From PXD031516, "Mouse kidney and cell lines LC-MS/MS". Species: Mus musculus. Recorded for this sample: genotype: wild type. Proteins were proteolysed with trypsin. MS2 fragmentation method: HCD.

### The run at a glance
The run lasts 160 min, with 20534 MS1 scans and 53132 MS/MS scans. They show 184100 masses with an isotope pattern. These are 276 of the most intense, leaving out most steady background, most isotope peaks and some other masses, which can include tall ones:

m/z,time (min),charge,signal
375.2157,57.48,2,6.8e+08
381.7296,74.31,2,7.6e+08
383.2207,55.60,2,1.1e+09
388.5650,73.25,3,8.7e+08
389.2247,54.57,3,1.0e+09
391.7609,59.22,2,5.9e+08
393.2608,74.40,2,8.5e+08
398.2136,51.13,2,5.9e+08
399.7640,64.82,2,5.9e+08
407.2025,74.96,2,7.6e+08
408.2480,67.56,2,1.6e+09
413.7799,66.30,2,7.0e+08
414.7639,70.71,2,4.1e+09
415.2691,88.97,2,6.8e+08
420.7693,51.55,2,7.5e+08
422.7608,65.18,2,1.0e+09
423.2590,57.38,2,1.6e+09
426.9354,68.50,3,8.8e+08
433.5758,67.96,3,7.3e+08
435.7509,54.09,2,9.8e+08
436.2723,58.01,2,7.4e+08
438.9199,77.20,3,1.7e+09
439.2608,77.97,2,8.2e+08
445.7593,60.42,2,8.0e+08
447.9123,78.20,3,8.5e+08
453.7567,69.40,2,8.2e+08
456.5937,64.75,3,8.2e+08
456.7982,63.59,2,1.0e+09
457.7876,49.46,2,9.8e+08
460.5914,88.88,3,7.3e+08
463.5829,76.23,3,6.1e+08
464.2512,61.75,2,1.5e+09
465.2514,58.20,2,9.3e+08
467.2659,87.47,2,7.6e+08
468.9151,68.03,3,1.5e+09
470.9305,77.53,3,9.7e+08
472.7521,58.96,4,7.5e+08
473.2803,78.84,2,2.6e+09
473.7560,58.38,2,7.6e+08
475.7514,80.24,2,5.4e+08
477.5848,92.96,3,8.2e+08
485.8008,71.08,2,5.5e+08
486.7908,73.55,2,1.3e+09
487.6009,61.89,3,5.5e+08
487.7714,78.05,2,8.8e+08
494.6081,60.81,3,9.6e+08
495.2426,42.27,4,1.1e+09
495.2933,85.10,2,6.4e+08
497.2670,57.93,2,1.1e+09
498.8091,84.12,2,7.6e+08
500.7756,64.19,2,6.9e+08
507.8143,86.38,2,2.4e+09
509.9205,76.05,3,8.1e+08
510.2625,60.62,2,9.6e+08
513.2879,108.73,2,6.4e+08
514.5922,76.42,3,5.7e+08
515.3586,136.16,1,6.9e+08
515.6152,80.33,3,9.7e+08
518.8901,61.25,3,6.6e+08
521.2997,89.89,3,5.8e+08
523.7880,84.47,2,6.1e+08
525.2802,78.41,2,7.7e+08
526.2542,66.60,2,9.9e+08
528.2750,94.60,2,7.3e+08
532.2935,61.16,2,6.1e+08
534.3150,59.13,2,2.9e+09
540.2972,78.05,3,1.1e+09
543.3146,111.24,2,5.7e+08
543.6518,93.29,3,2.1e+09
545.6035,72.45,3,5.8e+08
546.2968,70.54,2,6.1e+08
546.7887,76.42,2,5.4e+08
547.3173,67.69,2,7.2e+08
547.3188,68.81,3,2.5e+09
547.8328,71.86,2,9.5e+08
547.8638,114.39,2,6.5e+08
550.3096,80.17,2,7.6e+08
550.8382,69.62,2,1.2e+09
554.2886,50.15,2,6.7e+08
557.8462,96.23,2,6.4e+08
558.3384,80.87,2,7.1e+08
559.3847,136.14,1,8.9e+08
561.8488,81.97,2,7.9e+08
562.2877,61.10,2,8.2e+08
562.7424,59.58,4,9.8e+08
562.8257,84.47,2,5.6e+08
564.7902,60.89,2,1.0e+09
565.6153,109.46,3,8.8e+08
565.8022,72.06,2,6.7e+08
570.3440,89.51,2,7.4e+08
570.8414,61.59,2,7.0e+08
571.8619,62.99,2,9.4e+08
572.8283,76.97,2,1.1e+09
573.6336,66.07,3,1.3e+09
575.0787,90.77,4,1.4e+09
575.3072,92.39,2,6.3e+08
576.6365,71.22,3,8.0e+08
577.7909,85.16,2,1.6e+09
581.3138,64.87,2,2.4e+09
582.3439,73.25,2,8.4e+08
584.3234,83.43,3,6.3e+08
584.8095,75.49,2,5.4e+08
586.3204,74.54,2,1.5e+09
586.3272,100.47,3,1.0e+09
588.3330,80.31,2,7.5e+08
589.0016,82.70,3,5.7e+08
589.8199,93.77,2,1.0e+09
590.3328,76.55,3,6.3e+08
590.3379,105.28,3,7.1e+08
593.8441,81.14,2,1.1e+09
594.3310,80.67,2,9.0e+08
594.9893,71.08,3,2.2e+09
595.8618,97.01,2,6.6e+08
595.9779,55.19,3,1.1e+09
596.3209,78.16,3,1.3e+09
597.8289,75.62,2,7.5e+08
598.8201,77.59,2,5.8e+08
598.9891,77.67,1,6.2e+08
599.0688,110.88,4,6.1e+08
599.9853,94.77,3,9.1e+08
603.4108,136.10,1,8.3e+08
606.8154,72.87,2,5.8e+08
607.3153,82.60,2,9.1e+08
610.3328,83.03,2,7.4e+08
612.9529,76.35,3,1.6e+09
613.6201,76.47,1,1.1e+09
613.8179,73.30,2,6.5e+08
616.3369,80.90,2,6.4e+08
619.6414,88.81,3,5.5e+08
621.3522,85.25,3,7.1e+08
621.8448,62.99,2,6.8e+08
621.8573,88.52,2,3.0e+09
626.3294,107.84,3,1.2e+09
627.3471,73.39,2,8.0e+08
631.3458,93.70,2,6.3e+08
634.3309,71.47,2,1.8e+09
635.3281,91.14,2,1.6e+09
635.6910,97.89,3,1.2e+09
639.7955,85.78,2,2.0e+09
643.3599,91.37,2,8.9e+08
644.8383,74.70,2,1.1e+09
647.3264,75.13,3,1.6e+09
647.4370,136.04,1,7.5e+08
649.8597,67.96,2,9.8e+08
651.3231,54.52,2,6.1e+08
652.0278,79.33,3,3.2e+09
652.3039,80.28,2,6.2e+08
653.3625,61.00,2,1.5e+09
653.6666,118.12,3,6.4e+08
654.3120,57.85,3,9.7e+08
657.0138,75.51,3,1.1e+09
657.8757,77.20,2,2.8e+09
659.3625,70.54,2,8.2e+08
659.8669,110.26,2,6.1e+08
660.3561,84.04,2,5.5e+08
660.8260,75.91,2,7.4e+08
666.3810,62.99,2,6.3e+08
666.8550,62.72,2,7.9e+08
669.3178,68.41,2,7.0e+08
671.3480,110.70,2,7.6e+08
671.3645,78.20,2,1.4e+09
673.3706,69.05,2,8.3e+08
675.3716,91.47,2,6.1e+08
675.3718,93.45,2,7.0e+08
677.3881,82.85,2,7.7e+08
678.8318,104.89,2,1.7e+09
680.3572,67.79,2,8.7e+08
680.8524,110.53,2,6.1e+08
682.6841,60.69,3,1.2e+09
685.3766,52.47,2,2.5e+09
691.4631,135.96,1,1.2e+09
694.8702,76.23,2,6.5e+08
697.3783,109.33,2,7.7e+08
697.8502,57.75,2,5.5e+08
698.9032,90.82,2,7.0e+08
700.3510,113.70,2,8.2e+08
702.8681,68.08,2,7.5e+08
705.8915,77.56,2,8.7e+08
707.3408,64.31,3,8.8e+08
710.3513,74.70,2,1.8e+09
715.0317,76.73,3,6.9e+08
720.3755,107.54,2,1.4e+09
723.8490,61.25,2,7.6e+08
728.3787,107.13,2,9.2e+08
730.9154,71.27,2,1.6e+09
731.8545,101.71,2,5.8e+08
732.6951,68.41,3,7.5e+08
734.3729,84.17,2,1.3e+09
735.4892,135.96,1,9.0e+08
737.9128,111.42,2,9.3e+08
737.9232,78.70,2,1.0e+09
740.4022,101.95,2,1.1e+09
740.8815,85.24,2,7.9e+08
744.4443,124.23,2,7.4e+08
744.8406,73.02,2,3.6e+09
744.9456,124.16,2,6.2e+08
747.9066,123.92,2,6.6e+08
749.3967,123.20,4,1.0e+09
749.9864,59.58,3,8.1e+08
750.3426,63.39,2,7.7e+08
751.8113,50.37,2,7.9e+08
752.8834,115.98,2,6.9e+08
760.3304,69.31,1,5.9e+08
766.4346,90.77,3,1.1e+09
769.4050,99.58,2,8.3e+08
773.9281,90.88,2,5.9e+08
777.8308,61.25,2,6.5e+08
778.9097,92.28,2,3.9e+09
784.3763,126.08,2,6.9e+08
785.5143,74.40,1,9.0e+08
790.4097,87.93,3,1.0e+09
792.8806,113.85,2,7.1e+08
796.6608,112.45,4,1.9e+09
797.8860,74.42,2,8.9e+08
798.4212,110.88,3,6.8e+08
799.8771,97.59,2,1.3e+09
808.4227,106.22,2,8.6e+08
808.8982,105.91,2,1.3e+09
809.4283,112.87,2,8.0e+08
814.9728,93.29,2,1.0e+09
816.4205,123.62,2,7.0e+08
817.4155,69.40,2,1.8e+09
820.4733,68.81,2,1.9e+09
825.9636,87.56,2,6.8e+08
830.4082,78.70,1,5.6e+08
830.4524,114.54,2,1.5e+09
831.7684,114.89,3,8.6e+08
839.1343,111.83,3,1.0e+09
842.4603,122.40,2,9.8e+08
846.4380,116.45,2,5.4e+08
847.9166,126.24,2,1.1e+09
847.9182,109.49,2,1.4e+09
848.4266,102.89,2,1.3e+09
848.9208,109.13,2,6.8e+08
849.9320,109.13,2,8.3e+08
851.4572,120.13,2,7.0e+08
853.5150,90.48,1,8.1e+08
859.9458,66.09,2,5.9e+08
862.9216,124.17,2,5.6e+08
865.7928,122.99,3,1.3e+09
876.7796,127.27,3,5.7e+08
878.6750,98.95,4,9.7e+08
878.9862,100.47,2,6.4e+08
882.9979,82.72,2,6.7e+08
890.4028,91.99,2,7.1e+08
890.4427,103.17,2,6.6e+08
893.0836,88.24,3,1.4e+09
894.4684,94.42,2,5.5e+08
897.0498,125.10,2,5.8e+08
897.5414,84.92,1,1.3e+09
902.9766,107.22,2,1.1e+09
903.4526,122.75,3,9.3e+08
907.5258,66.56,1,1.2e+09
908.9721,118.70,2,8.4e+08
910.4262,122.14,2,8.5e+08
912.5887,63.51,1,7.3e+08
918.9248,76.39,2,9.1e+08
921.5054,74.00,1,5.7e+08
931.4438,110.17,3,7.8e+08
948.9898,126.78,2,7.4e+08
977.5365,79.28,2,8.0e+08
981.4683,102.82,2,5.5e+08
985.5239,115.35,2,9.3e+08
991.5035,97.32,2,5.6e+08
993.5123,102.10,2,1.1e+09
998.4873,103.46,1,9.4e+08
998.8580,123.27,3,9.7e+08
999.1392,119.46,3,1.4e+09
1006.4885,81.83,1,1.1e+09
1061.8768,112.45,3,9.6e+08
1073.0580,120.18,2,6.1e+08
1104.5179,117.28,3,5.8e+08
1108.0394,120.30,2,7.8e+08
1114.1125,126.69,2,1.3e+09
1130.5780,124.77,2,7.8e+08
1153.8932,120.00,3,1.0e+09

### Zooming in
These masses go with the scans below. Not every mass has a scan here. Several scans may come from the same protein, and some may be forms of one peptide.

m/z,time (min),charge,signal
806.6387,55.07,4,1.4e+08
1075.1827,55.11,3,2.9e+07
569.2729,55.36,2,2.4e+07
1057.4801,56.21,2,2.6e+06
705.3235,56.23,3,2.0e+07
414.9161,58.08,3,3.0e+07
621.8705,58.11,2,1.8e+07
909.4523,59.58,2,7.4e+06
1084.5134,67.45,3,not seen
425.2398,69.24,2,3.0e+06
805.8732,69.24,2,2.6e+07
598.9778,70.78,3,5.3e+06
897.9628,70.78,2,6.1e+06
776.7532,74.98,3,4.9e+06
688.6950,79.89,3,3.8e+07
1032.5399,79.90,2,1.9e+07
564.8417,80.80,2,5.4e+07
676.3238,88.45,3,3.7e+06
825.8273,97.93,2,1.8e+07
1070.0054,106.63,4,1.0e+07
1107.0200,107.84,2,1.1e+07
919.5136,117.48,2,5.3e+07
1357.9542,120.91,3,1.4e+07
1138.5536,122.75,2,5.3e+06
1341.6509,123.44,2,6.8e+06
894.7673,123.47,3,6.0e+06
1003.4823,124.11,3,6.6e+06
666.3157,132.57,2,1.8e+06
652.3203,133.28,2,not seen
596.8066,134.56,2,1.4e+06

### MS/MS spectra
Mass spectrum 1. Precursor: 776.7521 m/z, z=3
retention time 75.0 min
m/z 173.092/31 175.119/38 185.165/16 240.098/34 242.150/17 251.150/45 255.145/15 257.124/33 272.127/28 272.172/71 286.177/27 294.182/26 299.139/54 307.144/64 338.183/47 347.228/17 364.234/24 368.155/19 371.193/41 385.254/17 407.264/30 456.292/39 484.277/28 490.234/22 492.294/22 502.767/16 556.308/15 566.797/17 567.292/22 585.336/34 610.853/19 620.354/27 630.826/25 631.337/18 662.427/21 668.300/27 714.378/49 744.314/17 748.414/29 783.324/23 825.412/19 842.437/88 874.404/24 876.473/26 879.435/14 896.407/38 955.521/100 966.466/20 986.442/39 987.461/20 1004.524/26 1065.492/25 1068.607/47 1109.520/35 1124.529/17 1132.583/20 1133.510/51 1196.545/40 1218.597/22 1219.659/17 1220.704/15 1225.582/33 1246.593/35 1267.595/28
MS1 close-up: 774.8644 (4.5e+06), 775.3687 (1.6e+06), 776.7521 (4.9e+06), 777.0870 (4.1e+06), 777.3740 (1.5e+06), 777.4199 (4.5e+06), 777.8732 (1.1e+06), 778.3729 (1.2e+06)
Ion assignments:
y1: 175.12
y2: 272.17
y3: 385.25
y4: 456.29
y5: 585.34
y6: 714.38
y7: 842.44
y8: 955.52
y9: 1068.61
b2: 251.15
b3: 364.23
b4: 492.29
b5: 620.35
b6: 748.41
b7: 876.47
b8: 1004.52
b8^2: 502.77
b9: 1132.58
b9^2: 566.80
b10^2: 630.83
y2-NH3: 255.15
y7-NH3: 825.41
int(LQ): 242.15
int(QQ): 257.12
int(LQE): 371.19
int(LLQE): 484.28
Sequences that fit:
1. IHLQQQQQQQLLQEEALPR | 99%
Another precursor seems to contribute: DVEREDIEFIC[Carbamidomethyl]K, charge 2, m/z 776.87; its peaks: y2 307.14, b6 744.31, b8 986.44, b9 1133.51, b10 1246.59

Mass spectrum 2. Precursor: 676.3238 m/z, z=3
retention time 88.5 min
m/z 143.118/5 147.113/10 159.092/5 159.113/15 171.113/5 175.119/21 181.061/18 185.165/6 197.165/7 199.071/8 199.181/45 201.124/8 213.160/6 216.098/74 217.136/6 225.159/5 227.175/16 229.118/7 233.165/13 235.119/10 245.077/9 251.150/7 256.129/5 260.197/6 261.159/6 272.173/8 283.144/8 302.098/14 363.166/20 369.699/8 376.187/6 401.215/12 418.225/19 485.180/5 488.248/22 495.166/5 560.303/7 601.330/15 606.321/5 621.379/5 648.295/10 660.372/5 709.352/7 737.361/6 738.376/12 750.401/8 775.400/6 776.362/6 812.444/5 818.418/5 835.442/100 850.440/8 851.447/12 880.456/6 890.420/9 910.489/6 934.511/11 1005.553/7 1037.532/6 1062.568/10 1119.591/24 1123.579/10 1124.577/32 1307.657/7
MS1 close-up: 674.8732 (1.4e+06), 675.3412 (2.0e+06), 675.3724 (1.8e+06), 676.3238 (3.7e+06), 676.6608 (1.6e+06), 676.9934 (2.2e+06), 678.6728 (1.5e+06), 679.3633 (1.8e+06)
Ion assignments:
y1: 175.12
y3: 401.22
y4: 488.25
y5: 601.33
y6^2: 369.70
y7: 835.44
y7^2: 418.23
y8: 934.51
y9: 1005.55
y10: 1062.57
y11: 1119.59
y11^2: 560.30
y13: 1307.66
y15^2: 776.36
b2: 216.10
b3: 363.17
y7-NH3: 818.42
b2-NH3: 199.07
int(AV-CO): 143.12
int(AV): 171.11
int(LS): 201.12
int(LD): 229.12
int(FL-CO): 233.17
int(PH): 235.12
int(DE): 245.08
int(HL): 251.15
int(FL): 261.16
int(DEG): 302.10
int(FLD): 376.19
Sequences that fit:
1. SQFLDEGMGGAVPHLSPER | 90%

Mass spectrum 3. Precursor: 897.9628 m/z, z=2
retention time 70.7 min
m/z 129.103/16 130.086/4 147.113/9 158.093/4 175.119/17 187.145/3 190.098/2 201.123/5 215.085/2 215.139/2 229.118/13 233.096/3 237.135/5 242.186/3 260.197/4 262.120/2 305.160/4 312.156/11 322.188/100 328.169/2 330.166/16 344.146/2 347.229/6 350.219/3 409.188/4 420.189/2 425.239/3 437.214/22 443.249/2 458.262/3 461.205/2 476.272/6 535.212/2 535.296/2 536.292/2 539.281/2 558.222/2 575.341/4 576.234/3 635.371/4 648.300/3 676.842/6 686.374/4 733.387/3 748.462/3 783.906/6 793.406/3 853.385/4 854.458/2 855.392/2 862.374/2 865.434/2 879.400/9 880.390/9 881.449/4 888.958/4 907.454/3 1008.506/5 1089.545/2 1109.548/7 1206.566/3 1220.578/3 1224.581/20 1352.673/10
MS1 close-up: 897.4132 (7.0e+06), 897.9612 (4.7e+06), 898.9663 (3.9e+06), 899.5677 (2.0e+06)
Ion assignments:
y1: 147.11
y2: 260.20
y3: 347.23
y4: 476.27
y5: 575.34
y7: 793.41
y8: 907.45
y9: 1008.51
y10: 1109.55
y11: 1224.58
y12: 1352.67
y12^2: 676.84
y13^2: 733.39
y14^2: 783.91
b2: 229.12
b3: 330.17
b4: 443.25
b6: 686.37
b10: 1089.55
b11: 1220.58
y1-H2O: 129.10
y1-NH3: 130.09
y2-H2O: 242.19
y4-H2O: 458.26
y11-H2O: 1206.57
b3-H2O: 312.16
b4-H2O: 425.24
a2: 201.12
parent-H2O^2: 888.96
Sequences that fit:
1. VETLKDTTNSMVESIK | 99%

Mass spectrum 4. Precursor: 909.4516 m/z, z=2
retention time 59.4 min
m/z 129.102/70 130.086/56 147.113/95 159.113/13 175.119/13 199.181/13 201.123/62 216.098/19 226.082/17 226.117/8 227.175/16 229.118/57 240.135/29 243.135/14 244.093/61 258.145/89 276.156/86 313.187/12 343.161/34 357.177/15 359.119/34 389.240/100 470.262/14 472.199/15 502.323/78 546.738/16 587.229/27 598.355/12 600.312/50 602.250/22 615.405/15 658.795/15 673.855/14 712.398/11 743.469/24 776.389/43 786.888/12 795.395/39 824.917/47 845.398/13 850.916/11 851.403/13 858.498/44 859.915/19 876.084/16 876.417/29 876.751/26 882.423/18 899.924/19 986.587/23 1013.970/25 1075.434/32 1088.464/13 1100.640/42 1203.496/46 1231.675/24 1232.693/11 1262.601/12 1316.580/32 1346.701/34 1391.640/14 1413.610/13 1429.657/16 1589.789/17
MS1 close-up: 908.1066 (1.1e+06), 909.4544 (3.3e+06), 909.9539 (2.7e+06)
Ion assignments:
y1: 147.11
y2: 276.16
y3: 389.24
y4: 502.32
y5: 615.41
y6: 743.47
y7: 858.50
y8: 986.59
y9: 1100.64
y10: 1231.68
y11: 1346.70
y11^2: 673.86
y13: 1589.79
y13^2: 795.40
y14^2: 859.92
b2: 229.12
b3: 343.16
b4: 472.20
b5: 587.23
b9: 1075.43
b10: 1203.50
b10^2: 602.25
b11: 1316.58
b11^2: 658.80
b12: 1429.66
y1-H2O: 129.10
y1-NH3: 130.09
y2-H2O: 258.15
y13-NH3^2: 786.89
y14-H2O^2: 850.92
y14-NH3^2: 851.40
a2: 201.12
int(IL-CO): 199.18
int(EN-CO): 216.10
int(EN-H2O): 226.08
int(IL): 227.18
int(LE): 243.14
int(EN): 244.09
int(DQI): 357.18
int(NED): 359.12
int(DQIL): 470.26
Sequences that fit:
1. VENEDMNKDQILLEK | 99%

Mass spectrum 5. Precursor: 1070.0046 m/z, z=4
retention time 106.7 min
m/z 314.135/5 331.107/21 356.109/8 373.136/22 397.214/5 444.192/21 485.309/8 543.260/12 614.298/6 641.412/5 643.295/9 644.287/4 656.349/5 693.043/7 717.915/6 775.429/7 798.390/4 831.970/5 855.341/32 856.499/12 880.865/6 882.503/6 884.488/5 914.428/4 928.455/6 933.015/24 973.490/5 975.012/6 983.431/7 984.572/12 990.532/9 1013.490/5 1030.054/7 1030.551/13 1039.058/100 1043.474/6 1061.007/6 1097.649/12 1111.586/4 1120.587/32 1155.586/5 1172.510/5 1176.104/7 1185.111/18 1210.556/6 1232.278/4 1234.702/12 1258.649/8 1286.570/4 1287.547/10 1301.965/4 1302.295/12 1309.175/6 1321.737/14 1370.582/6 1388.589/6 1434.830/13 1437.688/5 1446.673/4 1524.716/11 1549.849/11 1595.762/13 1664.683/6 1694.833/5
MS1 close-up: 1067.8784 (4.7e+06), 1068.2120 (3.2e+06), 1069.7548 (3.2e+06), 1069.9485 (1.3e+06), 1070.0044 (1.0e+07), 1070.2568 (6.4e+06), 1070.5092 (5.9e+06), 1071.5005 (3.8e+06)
Ion assignments:
y4: 485.31
y5: 641.41
y7: 856.50
y8: 984.57
y9: 1097.65
y10: 1234.70
y11: 1321.74
y12: 1434.83
y12^2: 717.92
y13: 1549.85
y13^2: 775.43
y14^2: 831.97
y15^2: 882.50
y16^2: 933.02
y17^2: 990.53
y18^2: 1039.06
y18^3: 693.04
y19^2: 1120.59
y20^2: 1185.11
y21^2: 1258.65
y22^2: 1309.18
y33^3: 1301.97
b3: 373.14
b11: 1286.57
b15^2: 880.87
y18-H2O^2: 1030.05
y18-NH3^2: 1030.55
y19-H2O^2: 1111.59
y20-H2O^2: 1176.10
b3-NH3: 356.11
int(PDT): 314.14
int(PDTTID): 643.30
int(PIGEMK): 656.35
y33^3 M+1: 1302.30
Sequences that fit:
1. DQEPIGEMKEEEEDTFEYPDTTIDLSHLQSQRPLQK at M+1 | 99%

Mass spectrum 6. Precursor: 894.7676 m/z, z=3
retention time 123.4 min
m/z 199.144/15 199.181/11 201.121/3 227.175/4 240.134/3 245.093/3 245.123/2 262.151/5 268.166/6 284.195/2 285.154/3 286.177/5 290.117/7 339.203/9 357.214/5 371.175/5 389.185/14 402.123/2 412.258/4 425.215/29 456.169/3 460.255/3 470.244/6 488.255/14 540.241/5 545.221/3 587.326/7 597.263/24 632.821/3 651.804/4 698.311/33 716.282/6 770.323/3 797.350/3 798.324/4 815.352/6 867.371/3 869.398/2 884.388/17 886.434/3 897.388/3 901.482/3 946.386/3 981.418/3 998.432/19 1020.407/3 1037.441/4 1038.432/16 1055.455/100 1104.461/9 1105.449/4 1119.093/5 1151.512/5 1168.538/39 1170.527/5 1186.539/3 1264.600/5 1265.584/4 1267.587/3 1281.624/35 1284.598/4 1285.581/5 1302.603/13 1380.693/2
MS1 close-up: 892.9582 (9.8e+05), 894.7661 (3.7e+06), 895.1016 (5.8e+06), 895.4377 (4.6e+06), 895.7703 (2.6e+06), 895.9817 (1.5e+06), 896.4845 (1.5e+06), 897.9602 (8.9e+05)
Ion assignments:
y2: 262.15
y3: 425.22
y4: 540.24
y5: 597.26
y6: 698.31
y7: 884.39
y8: 998.43
y9: 1055.46
y10: 1168.54
y11: 1281.62
y12: 1380.69
b2: 199.14
b3: 286.18
b4: 357.21
b5: 488.26
b6: 587.33
b9: 901.48
b13: 1302.60
y2-NH3: 245.12
y7-NH3: 867.37
y9-H2O: 1037.44
y9-NH3: 1038.43
y10-NH3: 1151.51
y11-NH3: 1264.60
b3-H2O: 268.17
b4-H2O: 339.20
b5-H2O: 470.24
b13-H2O: 1284.60
b13-NH3: 1285.58
int(LI-CO): 199.18
int(LI): 227.18
int(LIG): 284.20
int(IGN): 285.15
int(SAM): 290.12
int(VSAM): 389.19
int(DDNG): 402.12
Sequences that fit:
1. VVSAMVNSLDDNGVLIGNWTGDYSR | 99%

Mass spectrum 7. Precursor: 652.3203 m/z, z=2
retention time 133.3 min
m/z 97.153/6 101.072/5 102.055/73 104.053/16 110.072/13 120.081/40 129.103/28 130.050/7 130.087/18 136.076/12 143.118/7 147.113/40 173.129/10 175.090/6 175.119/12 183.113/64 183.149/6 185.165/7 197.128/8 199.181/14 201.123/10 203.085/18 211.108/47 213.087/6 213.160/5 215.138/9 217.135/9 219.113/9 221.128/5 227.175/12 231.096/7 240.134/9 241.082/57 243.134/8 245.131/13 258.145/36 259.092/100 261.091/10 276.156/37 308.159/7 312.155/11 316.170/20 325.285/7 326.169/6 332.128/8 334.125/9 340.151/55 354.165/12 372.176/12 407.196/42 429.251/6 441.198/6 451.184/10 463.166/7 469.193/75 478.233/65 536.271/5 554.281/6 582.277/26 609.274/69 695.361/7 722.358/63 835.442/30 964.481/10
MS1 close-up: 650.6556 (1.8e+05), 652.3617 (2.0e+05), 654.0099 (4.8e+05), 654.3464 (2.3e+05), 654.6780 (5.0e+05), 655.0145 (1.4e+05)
Ion assignments:
y1: 147.11
y2: 276.16
y3: 407.20
y4: 478.23
y5: 609.27
y6: 722.36
y7: 835.44
y8: 964.48
b2: 211.11
b3: 340.15
b4: 469.19
b5: 582.28
b6: 695.36
y1-H2O: 129.10
y1-NH3: 130.09
y2-H2O: 258.15
b4-H2O: 451.18
a2: 183.11
a3: 312.16
a4: 441.20
a5: 554.28
int(MA-CO): 175.09
int(LL-CO): 199.18
int(MA): 203.09
int(EL-CO): 215.14
int(LM-CO): 217.14
int(LL): 227.18
int(EE-CO): 231.10
int(EE-H2O): 241.08
int(EL): 243.13
int(LM): 245.13
int(EE): 259.09
int(ME): 261.09
int(LMA): 316.17
int(AME): 332.13
int(MAM): 334.13
int(EEL-H2O): 354.17
int(EEL): 372.18
int(LLMA): 429.25
int(MAME): 463.17
Q immonium: 101.07
E immonium: 102.06
M immonium: 104.05
Sequences that fit:
1. [Gln->pyro-Glu]-QVEELLMAMEK | 99%

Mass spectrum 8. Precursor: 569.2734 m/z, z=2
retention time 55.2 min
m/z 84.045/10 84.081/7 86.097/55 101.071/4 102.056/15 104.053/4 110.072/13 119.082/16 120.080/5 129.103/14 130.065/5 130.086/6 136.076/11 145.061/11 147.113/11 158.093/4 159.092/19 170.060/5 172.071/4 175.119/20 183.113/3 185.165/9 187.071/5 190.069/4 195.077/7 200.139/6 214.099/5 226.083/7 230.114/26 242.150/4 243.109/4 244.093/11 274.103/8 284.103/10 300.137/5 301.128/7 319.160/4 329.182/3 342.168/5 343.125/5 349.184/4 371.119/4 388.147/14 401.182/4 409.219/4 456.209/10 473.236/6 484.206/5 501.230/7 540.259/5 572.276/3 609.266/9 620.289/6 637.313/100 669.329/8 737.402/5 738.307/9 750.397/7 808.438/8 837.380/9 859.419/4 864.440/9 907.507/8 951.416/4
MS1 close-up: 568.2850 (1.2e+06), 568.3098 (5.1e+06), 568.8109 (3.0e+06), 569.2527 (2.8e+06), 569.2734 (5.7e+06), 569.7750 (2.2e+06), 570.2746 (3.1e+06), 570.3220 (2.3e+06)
Ion assignments:
y1: 175.12
y3: 409.22
y4: 540.26
y5: 637.31
y5^2: 319.16
y6: 750.40
y7: 864.44
b2: 145.06
b3: 274.10
b4: 388.15
b5: 501.23
y1-NH3: 158.09
y5-NH3: 620.29
b4-NH3: 371.12
b5-NH3: 484.21
a5: 473.24
int(GE): 187.07
int(EN-H2O): 226.08
int(EN): 244.09
int(PMA): 300.14
E-H2O immonium: 84.05
L/I immonium: 86.10
E immonium: 102.06
M immonium: 104.05
Y immonium: 136.08
Sequences that fit:
1. SGENIPMAYR | 99%

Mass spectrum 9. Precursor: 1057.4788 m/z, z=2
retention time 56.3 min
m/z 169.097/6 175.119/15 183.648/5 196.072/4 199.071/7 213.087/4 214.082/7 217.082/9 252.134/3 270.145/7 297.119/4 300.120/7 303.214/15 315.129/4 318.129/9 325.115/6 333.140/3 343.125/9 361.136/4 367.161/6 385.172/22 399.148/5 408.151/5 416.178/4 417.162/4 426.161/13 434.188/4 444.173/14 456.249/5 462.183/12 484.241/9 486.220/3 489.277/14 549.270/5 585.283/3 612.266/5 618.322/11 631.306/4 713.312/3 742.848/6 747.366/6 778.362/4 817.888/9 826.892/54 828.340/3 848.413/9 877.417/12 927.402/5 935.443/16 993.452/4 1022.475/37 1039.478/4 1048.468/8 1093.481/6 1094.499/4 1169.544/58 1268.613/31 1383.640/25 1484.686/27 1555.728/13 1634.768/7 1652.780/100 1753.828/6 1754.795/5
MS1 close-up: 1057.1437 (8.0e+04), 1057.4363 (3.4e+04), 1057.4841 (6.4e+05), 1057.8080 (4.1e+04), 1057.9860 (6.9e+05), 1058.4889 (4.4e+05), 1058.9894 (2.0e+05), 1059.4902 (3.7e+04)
Ion assignments:
y1: 175.12
y2: 303.21
y4: 489.28
y5: 618.32
y6: 747.37
y7: 848.41
y8: 935.44
y9: 1022.48
y10: 1169.54
y11: 1268.61
y12: 1383.64
y13: 1484.69
y13^2: 742.85
y14: 1555.73
y14^2: 778.36
y15: 1652.78
y15^2: 826.89
y16: 1753.83
y16^2: 877.42
b4: 361.14
b5: 462.18
y15-H2O: 1634.77
y15-H2O^2: 817.89
b3-H2O: 214.08
b4-H2O: 343.13
b5-H2O: 444.17
b7-H2O: 612.27
b8-H2O: 713.31
b9-H2O: 828.34
b10-H2O: 927.40
a4: 333.14
a5: 434.19
parent-H2O^2: 1048.47
int(PA): 169.10
int(SE-H2O): 199.07
int(SE): 217.08
int(TPA-H2O): 252.13
int(TPA): 270.15
int(SET-H2O): 300.12
int(SET): 318.13
int(PATD): 385.17
int(TEEG): 417.16
int(PATDV): 484.24
int(PATDVF): 631.31
Sequences that fit:
1. GSSETPATDVFSSTEEGEKR | 99%

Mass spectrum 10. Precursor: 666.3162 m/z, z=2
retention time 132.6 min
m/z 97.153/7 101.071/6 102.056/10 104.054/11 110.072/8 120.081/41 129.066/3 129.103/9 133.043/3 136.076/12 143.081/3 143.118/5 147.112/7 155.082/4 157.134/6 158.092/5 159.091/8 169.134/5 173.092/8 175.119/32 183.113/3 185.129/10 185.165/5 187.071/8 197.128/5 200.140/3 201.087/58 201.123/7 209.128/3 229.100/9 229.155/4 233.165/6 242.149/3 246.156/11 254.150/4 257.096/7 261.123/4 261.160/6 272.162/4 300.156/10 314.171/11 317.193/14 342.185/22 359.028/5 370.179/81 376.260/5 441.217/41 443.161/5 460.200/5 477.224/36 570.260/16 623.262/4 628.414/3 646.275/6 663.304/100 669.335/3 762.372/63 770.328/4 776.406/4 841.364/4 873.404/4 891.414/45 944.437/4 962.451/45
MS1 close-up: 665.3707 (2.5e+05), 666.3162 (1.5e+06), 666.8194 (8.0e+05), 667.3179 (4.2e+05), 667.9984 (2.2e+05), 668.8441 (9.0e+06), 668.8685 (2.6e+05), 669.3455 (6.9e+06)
Ion assignments:
y1: 175.12
y2: 246.16
y3: 317.19
y4: 477.22
y5: 663.30
y6: 762.37
y7: 891.41
y8: 962.45
b2: 257.10
b3: 370.18
b4: 441.22
b5: 570.26
y1-NH3: 158.09
y4-NH3: 460.20
y5-NH3: 646.28
y7-H2O: 873.40
y8-H2O: 944.44
a2: 229.10
a3: 342.19
int(AA): 143.08
int(IA-CO): 157.13
int(AE-CO): 173.09
int(IA): 185.13
int(AE): 201.09
int(AEV): 300.16
int(IAE): 314.17
E immonium: 102.06
C(cam) immonium: 133.04
W immonium: 159.09
Sequences that fit:
1. C[Pyro-carbamidomethyl]LIAEVWC[Carbamidomethyl]AAR | 75%

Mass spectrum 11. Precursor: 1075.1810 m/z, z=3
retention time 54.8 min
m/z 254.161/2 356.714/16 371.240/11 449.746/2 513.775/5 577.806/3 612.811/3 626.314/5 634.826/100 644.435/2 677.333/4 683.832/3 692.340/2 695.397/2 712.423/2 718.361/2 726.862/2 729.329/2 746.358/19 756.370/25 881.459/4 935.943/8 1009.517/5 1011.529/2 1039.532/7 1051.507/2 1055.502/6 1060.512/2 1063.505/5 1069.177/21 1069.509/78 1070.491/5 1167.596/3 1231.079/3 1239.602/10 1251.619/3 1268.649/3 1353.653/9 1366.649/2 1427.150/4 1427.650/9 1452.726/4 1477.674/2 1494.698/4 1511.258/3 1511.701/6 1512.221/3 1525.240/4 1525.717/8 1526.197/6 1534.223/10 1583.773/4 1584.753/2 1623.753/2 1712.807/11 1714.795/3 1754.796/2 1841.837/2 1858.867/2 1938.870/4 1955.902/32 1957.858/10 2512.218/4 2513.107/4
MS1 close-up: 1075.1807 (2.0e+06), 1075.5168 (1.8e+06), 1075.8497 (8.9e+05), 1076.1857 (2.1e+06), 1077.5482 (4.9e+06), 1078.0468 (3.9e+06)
Ion assignments:
y3: 371.24
y6: 712.42
y6^2: 356.71
y8^2: 449.75
y10^2: 513.78
y11^2: 577.81
y12: 1268.65
y12^2: 634.83
y13^2: 692.34
y15^2: 756.37
y18^2: 935.94
y24^2: 1239.60
y29^2: 1534.22
b2: 254.16
b6: 746.36
b9: 1039.53
b10: 1167.60
b11^2: 612.81
b12: 1353.65
b12^2: 677.33
b13: 1452.73
b13^2: 726.86
b14: 1583.77
b15: 1712.81
b18: 1955.90
b27^2: 1427.15
y6-NH3: 695.40
y8-NH3: 881.46
y10-NH3: 1009.52
y12-NH3: 1251.62
y12-NH3^2: 626.31
y13-NH3: 1366.65
y13-NH3^2: 683.83
y15-NH3: 1494.70
y16-NH3: 1623.75
y17-NH3: 1754.80
y24-NH3^2: 1231.08
y29-NH3^2: 1525.72
b6-NH3: 729.33
b13-NH3^2: 718.36
b18-NH3: 1938.87
parent-H2O^3: 1069.18
parent-NH3^3: 1069.51
b27^2 M+1: 1427.65
Sequences that fit:
1. RPQYSNPPVQGEVMEGADNQGAGEQGRPVR | 99%

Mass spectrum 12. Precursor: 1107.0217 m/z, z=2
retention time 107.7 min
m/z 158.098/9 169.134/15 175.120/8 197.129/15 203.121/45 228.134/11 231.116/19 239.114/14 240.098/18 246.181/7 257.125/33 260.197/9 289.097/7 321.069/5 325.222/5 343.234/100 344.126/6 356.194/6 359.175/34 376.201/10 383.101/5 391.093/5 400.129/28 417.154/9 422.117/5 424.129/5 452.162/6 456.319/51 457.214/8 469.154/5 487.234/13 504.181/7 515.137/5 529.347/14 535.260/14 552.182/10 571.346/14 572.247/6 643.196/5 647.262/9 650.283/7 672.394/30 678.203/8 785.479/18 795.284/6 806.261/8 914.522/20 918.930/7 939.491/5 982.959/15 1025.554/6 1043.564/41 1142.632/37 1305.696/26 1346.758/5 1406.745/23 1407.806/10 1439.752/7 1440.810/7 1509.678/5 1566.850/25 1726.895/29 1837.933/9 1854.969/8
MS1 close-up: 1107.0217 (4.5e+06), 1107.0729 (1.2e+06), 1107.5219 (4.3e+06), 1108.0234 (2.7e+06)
Ion assignments:
y2: 246.18
y3: 343.23
y4: 456.32
y5: 571.35
y6: 672.39
y7: 785.48
y8: 914.52
y9: 1043.56
y10: 1142.63
y11: 1305.70
y12: 1406.75
b2: 231.12
b3: 359.18
b4: 487.23
b5: 647.26
y3-H2O: 325.22
y9-H2O: 1025.55
y15-H2O^2: 918.93
y16-H2O^2: 982.96
a2: 203.12
int(PV-CO): 169.13
int(PV): 197.13
int(VQ): 228.13
int(QQ): 257.13
int(QC[Carbamidomethyl]): 289.10
int(C[Carbamidomethyl]C[Carbamidomethyl]): 321.07
int(VQQ): 356.19
int(QQC[Carbamidomethyl]): 417.15
int(C[Carbamidomethyl]C[Carbamidomethyl]T): 422.12
Sequences that fit:
1. MVQQC[Carbamidomethyl]C[Carbamidomethyl]TYVEEITDLPVK | 99%

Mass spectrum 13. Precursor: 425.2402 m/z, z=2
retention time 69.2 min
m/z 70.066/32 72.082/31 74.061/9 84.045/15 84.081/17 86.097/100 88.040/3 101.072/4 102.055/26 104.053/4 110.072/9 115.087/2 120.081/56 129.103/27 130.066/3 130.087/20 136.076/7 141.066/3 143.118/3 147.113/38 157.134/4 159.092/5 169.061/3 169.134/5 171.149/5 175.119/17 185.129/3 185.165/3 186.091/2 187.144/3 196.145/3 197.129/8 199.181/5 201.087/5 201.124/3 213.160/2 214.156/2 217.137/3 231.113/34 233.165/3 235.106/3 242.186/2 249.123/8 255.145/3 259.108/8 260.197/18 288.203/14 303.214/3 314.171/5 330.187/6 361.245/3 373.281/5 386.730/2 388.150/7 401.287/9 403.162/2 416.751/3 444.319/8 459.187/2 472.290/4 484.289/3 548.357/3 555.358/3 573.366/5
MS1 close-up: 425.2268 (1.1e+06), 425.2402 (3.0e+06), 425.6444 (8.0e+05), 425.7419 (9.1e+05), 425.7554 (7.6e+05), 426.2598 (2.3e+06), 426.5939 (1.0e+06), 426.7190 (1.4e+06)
Ion assignments:
y1: 147.11
y2: 260.20
y3: 373.28
y4: 444.32
y5: 573.37
y1-H2O: 129.10
y1-NH3: 130.09
y2-H2O: 242.19
b2-H2O: 259.11
b3-H2O: 388.15
b4-H2O: 459.19
a1: 102.06
a2: 249.12
int(AL-CO): 157.13
int(AL): 185.13
int(EA): 201.09
int(EAL): 314.17
E-H2O immonium: 84.05
K-NH3 immonium: 84.08
L/I immonium: 86.10
F immonium: 120.08
Sequences that fit:
1. EFEALIK | 99%

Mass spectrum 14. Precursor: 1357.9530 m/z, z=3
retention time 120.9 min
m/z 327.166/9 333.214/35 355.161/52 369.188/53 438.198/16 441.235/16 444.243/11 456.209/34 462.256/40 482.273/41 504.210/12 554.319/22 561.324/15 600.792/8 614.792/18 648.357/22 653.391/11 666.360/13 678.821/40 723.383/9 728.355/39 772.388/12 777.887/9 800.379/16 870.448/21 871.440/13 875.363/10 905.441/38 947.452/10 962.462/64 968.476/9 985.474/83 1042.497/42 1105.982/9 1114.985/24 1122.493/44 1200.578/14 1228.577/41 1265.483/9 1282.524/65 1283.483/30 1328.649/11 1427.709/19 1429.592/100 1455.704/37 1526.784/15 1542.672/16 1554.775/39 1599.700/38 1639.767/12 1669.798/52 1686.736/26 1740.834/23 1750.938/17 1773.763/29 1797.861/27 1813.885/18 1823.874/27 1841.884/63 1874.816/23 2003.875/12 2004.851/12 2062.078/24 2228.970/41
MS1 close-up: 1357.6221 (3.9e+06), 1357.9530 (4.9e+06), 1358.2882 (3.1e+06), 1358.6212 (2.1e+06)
Ion assignments:
y3: 333.21
y4: 462.26
y5: 561.32
y6: 648.36
y8: 905.44
y9: 962.46
y10: 1122.49
y11: 1282.52
y12: 1429.59
y13: 1542.67
y14: 1599.70
y15: 1686.74
y16: 1773.76
y17: 1874.82
y20: 2228.97
y20^2: 1114.99
b3: 369.19
b4: 482.27
b6: 666.36
b7: 723.38
b8: 870.45
b9: 985.47
b10: 1042.50
b11: 1228.58
b11^2: 614.79
b12^2: 678.82
b13: 1455.70
b13^2: 728.36
b14: 1554.78
b14^2: 777.89
b15: 1669.80
b16: 1740.83
b17: 1841.88
y4-H2O: 444.24
y20-H2O^2: 1105.98
b17-H2O: 1823.87
a11: 1200.58
a13: 1427.71
a14: 1526.78
a17: 1813.89
int(TPQ): 327.17
int(PQE): 355.16
int(TPQE): 456.21
int(PSGFD): 504.21
Sequences that fit:
1. RPDLPSGFDGWQVVDATPQETSSGIFC[Carbamidomethyl]C[Carbamidomethyl]GPC[Carbamidomethyl]SVESVK at M+2 | 99%

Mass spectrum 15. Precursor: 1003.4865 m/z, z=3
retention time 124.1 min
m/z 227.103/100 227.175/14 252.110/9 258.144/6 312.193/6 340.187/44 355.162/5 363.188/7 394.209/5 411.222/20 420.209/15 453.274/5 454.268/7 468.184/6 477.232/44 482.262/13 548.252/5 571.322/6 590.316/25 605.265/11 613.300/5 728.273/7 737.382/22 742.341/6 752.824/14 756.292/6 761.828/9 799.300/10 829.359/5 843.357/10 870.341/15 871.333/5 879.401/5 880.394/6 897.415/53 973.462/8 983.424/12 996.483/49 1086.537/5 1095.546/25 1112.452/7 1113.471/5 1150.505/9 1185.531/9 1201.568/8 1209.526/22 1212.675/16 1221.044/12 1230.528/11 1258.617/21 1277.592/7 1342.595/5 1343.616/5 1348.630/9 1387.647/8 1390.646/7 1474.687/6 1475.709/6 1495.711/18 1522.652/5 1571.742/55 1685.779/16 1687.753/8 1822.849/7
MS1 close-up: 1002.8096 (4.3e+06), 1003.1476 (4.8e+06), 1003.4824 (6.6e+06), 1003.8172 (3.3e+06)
Ion assignments:
y3: 363.19
y4: 420.21
y5: 477.23
y6: 590.32
y7: 737.38
y8: 897.42
y9: 996.48
y10: 1095.55
y11: 1258.62
y12: 1387.65
y13: 1474.69
y14: 1571.74
y15: 1685.78
y16: 1822.85
y21^2: 1185.53
y22^2: 1221.04
y23^2: 1277.59
y25^2: 1390.65
b2: 227.18
b4: 453.27
y2-H2O: 258.14
y8-H2O: 879.40
y8-NH3: 880.39
int(PE): 227.10
int(HN): 252.11
int(LPE): 340.19
int(PEIA): 411.22
int(SEHN): 468.18
int(PEIAA): 482.26
int(PEIAAM): 613.30
Sequences that fit:
1. LLPEIAAMESEHNPSEYVVC[Carbamidomethyl]FLGGSEK at M+2 | 99%

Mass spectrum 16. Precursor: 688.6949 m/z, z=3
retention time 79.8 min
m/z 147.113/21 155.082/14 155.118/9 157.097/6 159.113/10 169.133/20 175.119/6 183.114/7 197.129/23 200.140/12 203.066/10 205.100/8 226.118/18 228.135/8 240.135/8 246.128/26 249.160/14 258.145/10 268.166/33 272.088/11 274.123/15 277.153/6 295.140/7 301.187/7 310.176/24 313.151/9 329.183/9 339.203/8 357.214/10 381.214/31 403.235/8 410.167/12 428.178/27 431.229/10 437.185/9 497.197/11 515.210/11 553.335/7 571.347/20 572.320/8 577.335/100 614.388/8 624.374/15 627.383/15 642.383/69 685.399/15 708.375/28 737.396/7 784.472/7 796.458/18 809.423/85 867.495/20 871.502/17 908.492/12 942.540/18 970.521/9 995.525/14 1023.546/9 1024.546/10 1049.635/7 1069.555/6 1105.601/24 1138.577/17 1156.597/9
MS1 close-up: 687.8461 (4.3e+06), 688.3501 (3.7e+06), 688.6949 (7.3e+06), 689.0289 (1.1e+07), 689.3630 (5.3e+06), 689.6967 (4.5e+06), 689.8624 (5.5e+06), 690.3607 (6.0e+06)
Ion assignments:
y1: 147.11
y2: 310.18
y3: 381.21
y5: 577.34
y6: 708.38
y7: 809.42
y8: 908.49
y9: 995.53
b2: 258.15
b3: 357.21
b5: 571.35
b6: 642.38
b8: 796.46
b9: 867.50
b11: 1069.56
b2-H2O: 240.14
b3-H2O: 339.20
b5-H2O: 553.34
b6-H2O: 624.37
b12-H2O: 1138.58
a6: 614.39
int(PG): 155.08
int(PV-CO): 169.13
int(PV): 197.13
int(SD): 203.07
int(APG): 226.12
int(PVA): 268.17
int(PGAS): 313.15
int(PGASD): 428.18
int(PVAY): 431.23
int(PGASDS): 515.21
Sequences that fit:
1. KEVTLAPGASDSVTMPVAYK | 99%

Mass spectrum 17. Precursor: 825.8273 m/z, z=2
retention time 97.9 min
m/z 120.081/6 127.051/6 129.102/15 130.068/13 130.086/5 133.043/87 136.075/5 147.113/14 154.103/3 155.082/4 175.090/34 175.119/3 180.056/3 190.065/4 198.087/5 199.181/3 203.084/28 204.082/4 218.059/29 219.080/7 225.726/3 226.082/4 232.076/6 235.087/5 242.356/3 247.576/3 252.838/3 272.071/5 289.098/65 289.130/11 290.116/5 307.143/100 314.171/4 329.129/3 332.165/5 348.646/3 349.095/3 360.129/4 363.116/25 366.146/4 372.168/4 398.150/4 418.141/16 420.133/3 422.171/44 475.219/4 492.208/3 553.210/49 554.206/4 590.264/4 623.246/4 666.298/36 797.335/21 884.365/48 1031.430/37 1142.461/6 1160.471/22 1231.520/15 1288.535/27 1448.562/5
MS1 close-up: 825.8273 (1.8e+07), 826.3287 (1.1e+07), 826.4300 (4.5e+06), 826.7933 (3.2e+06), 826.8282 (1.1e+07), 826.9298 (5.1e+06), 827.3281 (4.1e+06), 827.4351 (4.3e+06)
Ion assignments:
y1: 147.11
y2: 307.14
y3: 422.17
y4: 553.21
y5: 666.30
y6: 797.34
y7: 884.37
y8: 1031.43
y9: 1160.47
y10: 1231.52
y11: 1288.54
y12: 1448.56
b2: 203.08
b3: 363.12
b4: 420.13
y1-H2O: 129.10
y1-NH3: 130.09
y2-H2O: 289.13
y2-NH3: 290.12
y9-H2O: 1142.46
a2: 175.09
int(C[Carbamidomethyl]G-CO): 190.07
int(AC[Carbamidomethyl]-CO): 204.08
int(C[Carbamidomethyl]G): 218.06
int(SM): 219.08
int(AC[Carbamidomethyl]): 232.08
int(AC[Carbamidomethyl]G): 289.10
int(SML): 332.17
int(FSM): 366.15
int(C[Carbamidomethyl]GAE): 418.14
F immonium: 120.08
C(cam) immonium: 133.04
Sequences that fit:
1. MAC[Carbamidomethyl]GAEFSMLMDC[Carbamidomethyl]K | 99%

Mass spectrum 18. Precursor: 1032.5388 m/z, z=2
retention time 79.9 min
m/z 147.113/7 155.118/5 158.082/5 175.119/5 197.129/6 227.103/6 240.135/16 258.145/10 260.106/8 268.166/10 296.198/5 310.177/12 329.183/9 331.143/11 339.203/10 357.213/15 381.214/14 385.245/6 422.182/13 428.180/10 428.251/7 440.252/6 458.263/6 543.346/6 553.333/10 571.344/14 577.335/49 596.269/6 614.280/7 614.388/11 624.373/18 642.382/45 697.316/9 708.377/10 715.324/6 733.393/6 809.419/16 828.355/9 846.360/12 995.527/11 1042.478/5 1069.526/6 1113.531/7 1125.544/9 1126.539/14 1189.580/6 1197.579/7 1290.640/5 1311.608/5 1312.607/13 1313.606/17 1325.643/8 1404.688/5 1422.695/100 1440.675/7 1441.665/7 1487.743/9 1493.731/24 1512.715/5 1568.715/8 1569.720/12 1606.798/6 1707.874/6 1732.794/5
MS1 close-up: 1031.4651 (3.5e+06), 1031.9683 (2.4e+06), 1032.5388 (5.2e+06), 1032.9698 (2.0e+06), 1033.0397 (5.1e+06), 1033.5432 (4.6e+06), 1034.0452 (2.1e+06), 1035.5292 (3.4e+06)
Same neutral mass as scan 16, in a different charge state and at about the same time. Recurring here: scan 16's b6, y1, y2, y3, y5, y6, y7 and y9.
Ion assignments:
y1: 147.11
y2: 310.18
y3: 381.21
y5: 577.34
y6: 708.38
y7: 809.42
y9: 995.53
y11: 1197.58
y13: 1325.64
y14: 1422.70
y15: 1493.73
y17: 1707.87
b2: 258.15
b3: 357.21
b4: 458.26
b5: 571.34
b6: 642.38
b15: 1487.74
y14-H2O: 1404.69
b2-H2O: 240.14
b3-H2O: 339.20
b4-H2O: 440.25
b5-H2O: 553.33
b6-H2O: 624.37
a6: 614.39
int(PV): 197.13
int(PVA): 268.17
int(VTLA): 385.25
int(PGASD): 428.18
Sequences that fit:
1. KEVTLAPGASDSVTMPVAYK | 98%

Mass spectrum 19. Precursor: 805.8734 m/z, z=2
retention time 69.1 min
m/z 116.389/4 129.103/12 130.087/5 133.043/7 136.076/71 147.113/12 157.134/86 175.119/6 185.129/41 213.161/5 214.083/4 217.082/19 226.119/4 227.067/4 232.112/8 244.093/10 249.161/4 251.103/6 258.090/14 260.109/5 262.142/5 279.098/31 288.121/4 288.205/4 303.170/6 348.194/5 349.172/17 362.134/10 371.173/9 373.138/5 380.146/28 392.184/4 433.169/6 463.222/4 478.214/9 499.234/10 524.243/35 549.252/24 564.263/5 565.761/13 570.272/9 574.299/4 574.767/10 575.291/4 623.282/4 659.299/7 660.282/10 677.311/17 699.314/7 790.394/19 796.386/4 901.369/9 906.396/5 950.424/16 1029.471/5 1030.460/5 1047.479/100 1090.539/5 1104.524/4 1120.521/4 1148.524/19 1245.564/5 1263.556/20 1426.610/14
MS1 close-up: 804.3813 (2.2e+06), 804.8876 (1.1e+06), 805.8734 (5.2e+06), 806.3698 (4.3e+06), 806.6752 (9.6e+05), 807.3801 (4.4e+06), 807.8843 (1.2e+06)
Ion assignments:
y1: 147.11
y2: 262.14
y3: 349.17
y4: 478.21
y5: 549.25
y6: 677.31
y7: 790.39
y8: 950.42
y9: 1047.48
y9^2: 524.24
y10: 1148.52
y10^2: 574.77
y11: 1263.56
y12: 1426.61
b2: 185.13
b3: 348.19
b4: 463.22
b5: 564.26
y1-H2O: 129.10
y1-NH3: 130.09
y6-H2O: 659.30
y6-NH3: 660.28
y9-H2O: 1029.47
y9-NH3: 1030.46
y10-H2O^2: 565.76
a2: 157.13
int(DT): 217.08
int(YD-CO): 251.10
int(PC[Carbamidomethyl]): 258.09
int(YD): 279.10
int(AES): 288.12
int(YDT-H2O): 362.13
int(PC[Carbamidomethyl]I): 371.17
int(YDT): 380.15
int(IYD): 392.18
int(PC[Carbamidomethyl]IQ): 499.23
int(PC[Carbamidomethyl]IQA): 570.27
int(PC[Carbamidomethyl]IQAE): 699.31
C(cam) immonium: 133.04
Y immonium: 136.08
Sequences that fit:
1. AIYDTPC[Carbamidomethyl]IQAESDK | 99%

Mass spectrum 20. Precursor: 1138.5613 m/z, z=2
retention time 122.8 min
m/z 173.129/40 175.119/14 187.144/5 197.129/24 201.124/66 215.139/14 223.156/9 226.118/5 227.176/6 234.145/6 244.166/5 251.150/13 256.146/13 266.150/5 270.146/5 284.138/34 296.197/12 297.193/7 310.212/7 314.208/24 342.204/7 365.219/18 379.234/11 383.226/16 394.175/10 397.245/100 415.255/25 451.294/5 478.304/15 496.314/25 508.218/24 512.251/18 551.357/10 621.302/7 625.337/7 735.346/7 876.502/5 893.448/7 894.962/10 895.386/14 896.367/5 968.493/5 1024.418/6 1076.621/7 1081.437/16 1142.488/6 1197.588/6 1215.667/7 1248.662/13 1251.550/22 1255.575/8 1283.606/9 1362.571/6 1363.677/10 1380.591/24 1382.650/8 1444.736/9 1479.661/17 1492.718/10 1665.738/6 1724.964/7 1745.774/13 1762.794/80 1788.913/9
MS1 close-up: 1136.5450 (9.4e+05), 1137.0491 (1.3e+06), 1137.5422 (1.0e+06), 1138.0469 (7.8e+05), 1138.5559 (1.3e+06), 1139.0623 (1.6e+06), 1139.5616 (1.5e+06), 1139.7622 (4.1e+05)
Ion assignments:
y2: 234.15
y3: 394.18
y4: 508.22
y5: 621.30
y6: 735.35
y8: 1024.42
y9: 1081.44
y11: 1251.55
y12: 1380.59
y13: 1479.66
y14: 1665.74
y15: 1762.79
b2: 201.12
b3: 314.21
b4: 415.26
y12-H2O: 1362.57
y15-NH3: 1745.77
b3-H2O: 296.20
b4-H2O: 397.25
b5-H2O: 496.31
a2: 173.13
int(LT-CO): 187.14
int(VP): 197.13
int(LT): 215.14
int(IL): 227.18
int(PW-CO): 256.15
int(PW): 284.14
int(VEL): 342.20
int(PWVE): 512.25
int(PWVEL): 625.34
Sequences that fit:
1. SILTVPWVELGGEC[Carbamidomethyl]NINC[Carbamidomethyl]SK | 99%

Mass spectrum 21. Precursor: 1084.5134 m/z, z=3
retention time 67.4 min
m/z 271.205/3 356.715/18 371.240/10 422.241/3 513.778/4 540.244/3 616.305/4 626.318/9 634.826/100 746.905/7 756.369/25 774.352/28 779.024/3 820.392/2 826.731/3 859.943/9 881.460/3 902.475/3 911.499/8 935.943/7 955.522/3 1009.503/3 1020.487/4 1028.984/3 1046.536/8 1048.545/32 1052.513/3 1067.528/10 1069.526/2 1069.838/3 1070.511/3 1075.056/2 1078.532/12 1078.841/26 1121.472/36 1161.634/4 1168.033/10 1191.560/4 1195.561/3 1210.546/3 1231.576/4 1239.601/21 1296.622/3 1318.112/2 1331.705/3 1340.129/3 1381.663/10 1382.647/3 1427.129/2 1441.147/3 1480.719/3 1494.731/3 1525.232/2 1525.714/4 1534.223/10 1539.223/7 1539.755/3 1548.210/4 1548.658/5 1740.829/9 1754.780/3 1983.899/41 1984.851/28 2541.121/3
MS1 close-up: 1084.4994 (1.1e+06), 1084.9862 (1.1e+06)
Ion assignments:
y3: 371.24
y6^2: 356.72
y10^2: 513.78
y12^2: 634.83
y15^2: 756.37
y18^2: 935.94
y20^2: 1028.98
y24^2: 1239.60
y25^2: 1296.62
y26^2: 1340.13
y29^2: 1534.22
b6: 774.35
b9: 1067.53
b12: 1381.66
b13: 1480.72
b15: 1740.83
b18: 1983.90
b27^2: 1441.15
b29^2: 1539.22
y8-NH3: 881.46
y10-NH3: 1009.50
y12-NH3^2: 626.32
y15-NH3: 1494.73
y17-NH3: 1754.78
y29-H2O^2: 1525.23
y29-NH3^2: 1525.71
parent-NH3^3: 1078.84
int(PPVQ): 422.24
Sequences that fit:
1. [Formyl]-RPQYSNPPVQGEVMEGADNQGAGEQGRPVR | 35%

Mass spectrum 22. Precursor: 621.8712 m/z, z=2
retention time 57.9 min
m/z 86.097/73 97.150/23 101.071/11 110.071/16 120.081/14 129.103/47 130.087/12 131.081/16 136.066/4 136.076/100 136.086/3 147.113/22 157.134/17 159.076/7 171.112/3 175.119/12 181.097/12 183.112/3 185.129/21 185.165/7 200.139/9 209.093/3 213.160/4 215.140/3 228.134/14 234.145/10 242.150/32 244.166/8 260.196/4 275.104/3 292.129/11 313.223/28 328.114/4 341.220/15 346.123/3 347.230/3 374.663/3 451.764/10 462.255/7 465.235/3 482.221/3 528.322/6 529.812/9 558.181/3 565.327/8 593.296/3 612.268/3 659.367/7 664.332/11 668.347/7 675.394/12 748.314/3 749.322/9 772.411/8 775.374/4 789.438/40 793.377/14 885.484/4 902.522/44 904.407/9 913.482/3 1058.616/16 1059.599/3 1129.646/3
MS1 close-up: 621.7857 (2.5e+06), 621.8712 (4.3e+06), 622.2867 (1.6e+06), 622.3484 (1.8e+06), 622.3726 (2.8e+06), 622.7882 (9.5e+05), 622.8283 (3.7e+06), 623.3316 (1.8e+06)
Ion assignments:
y1: 147.11
y2: 244.17
y4: 528.32
y5: 675.39
y6: 789.44
y7: 902.52
y7^2: 451.76
y9: 1058.62
y9^2: 529.81
y10: 1129.65
y10^2: 565.33
b2: 185.13
b3: 242.15
b4: 341.22
y1-H2O: 129.10
y1-NH3: 130.09
y6-NH3: 772.41
a2: 157.13
a4: 313.22
int(VI-CO): 185.17
int(IN-CO): 200.14
int(VI): 213.16
int(IN): 228.13
L/I immonium: 86.10
Q immonium: 101.07
F immonium: 120.08
Sequences that fit:
1. LAGVINFQRPK | 99%
Another precursor seems to contribute: SAYQEAMDISK, charge 2, m/z 621.79; its peaks: b2 159.08, y2 234.15, y3 347.23, y4 462.26, y5 593.30, y6 664.33, y7 793.38

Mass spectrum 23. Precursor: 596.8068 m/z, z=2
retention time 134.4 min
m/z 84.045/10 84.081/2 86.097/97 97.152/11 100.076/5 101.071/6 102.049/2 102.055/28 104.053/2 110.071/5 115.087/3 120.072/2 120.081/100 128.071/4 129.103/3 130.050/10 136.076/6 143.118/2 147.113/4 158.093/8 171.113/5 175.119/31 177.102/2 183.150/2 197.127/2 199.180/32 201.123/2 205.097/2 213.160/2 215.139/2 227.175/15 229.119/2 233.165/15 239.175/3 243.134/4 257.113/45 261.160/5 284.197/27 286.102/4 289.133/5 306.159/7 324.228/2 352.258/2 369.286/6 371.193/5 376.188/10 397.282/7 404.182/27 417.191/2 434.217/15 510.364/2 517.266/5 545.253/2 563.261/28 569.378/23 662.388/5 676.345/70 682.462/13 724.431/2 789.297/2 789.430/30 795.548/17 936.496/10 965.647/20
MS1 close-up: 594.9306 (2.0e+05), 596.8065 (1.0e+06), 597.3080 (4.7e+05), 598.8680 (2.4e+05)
Ion assignments:
y1: 175.12
y2: 306.16
y3: 434.22
y4: 563.26
y5: 676.35
y6: 789.43
y7: 936.50
b1: 128.07
b2: 257.11
b3: 404.18
b4: 517.27
y1-NH3: 158.09
y2-NH3: 289.13
y3-NH3: 417.19
y4-H2O: 545.25
a1: 100.08
a2: 229.12
a3: 376.19
int(IL-CO): 199.18
int(LE-CO): 215.14
int(IL): 227.18
int(FI-CO): 233.17
int(LE): 243.13
int(FI): 261.16
int(LEQ): 371.19
E-H2O immonium: 84.05
L/I immonium: 86.10
Q immonium: 101.07
E immonium: 102.06
M immonium: 104.05
F immonium: 120.08
Sequences that fit:
1. [Formyl]-VEFILEQMR | 90%

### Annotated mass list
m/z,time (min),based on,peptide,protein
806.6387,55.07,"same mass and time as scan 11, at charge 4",RPQYSNPPVQGEVMEGADNQGAGEQGRPVR,Ybx1
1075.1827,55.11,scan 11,RPQYSNPPVQGEVMEGADNQGAGEQGRPVR,Ybx1
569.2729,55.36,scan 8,SGENIPMAYR,Tgm1
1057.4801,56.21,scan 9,GSSETPATDVFSSTEEGEKR,Psmd12
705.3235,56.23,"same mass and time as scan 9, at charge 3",GSSETPATDVFSSTEEGEKR,Psmd12
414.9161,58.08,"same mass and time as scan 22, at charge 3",LAGVINFQRPK,Psmd12
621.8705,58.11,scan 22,LAGVINFQRPK,Psmd12
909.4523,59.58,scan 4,VENEDMNKDQILLEK,Septin2
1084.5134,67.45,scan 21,[Formyl]-RPQYSNPPVQGEVMEGADNQGAGEQGRPVR (only a guess),"Ybx1, if the peptide is right"
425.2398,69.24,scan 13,EFEALIK,Cpd
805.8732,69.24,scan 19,AIYDTPC[Carbamidomethyl]IQAESDK,Psmd12
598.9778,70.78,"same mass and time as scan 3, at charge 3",VETLKDTTNSMVESIK,Osbpl9
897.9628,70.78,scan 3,VETLKDTTNSMVESIK,Osbpl9
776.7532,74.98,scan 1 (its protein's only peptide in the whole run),IHLQQQQQQQLLQEEALPR,Limd1 (rests on one peptide)
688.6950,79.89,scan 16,KEVTLAPGASDSVTMPVAYK,Tgm1
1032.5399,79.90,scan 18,KEVTLAPGASDSVTMPVAYK,Tgm1
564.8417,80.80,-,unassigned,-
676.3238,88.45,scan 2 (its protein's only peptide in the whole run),SQFLDEGMGGAVPHLSPER,Steap2 (rests on one peptide)
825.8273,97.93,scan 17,MAC[Carbamidomethyl]GAEFSMLMDC[Carbamidomethyl]K,Rcc2
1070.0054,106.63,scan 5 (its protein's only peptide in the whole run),DQEPIGEMKEEEEDTFEYPDTTIDLSHLQSQRPLQK at M+1,Nemf (rests on one peptide)
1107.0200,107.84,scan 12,MVQQC[Carbamidomethyl]C[Carbamidomethyl]TYVEEITDLPVK,Psmd12
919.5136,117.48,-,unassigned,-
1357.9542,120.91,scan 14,RPDLPSGFDGWQVVDATPQETSSGIFC[Carbamidomethyl]C[Carbamidomethyl]GPC[Carbamidomethyl]SVESVK at M+2,Tgm1
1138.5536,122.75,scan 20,SILTVPWVELGGEC[Carbamidomethyl]NINC[Carbamidomethyl]SK,Osbpl9
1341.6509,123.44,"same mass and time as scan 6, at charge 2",VVSAMVNSLDDNGVLIGNWTGDYSR,Tgm1
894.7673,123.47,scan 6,VVSAMVNSLDDNGVLIGNWTGDYSR,Tgm1
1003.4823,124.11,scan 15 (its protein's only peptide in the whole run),LLPEIAAMESEHNPSEYVVC[Carbamidomethyl]FLGGSEK at M+2,Protein Njmu-R1 (Q9CYI0) (rests on one peptide)
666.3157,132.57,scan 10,C[Pyro-carbamidomethyl]LIAEVWC[Carbamidomethyl]AAR (uncertain),"Tcirg1, if the peptide is right"
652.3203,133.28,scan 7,[Gln->pyro-Glu]-QVEELLMAMEK,Erc1
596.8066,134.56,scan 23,[Formyl]-VEFILEQMR,Psmd12

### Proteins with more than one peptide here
- Scans 3 and 20: 2 peptides of Oxysterol-binding protein-related protein 9 (Osbpl9, A2A8Z1). These scans cover residues 156-171 and 564-583 of its 736 residues.
- Scans 6, 8, 14, 16 and 18: 4 peptides of Protein-glutamine gamma-glutamyltransferase K (Tgm1, Q9JLF6). These scans cover residues 323-347, 444-480, 633-652 and 803-812 of its 815 residues.
- Scans 9, 12, 19, 22 and 23: 5 peptides of 26S proteasome non-ATPase regulatory subunit 12 (Psmd12, Q9D8W5). These scans cover residues 104-121, 183-191, 249-262, 331-350 and 409-419 of its 456 residues.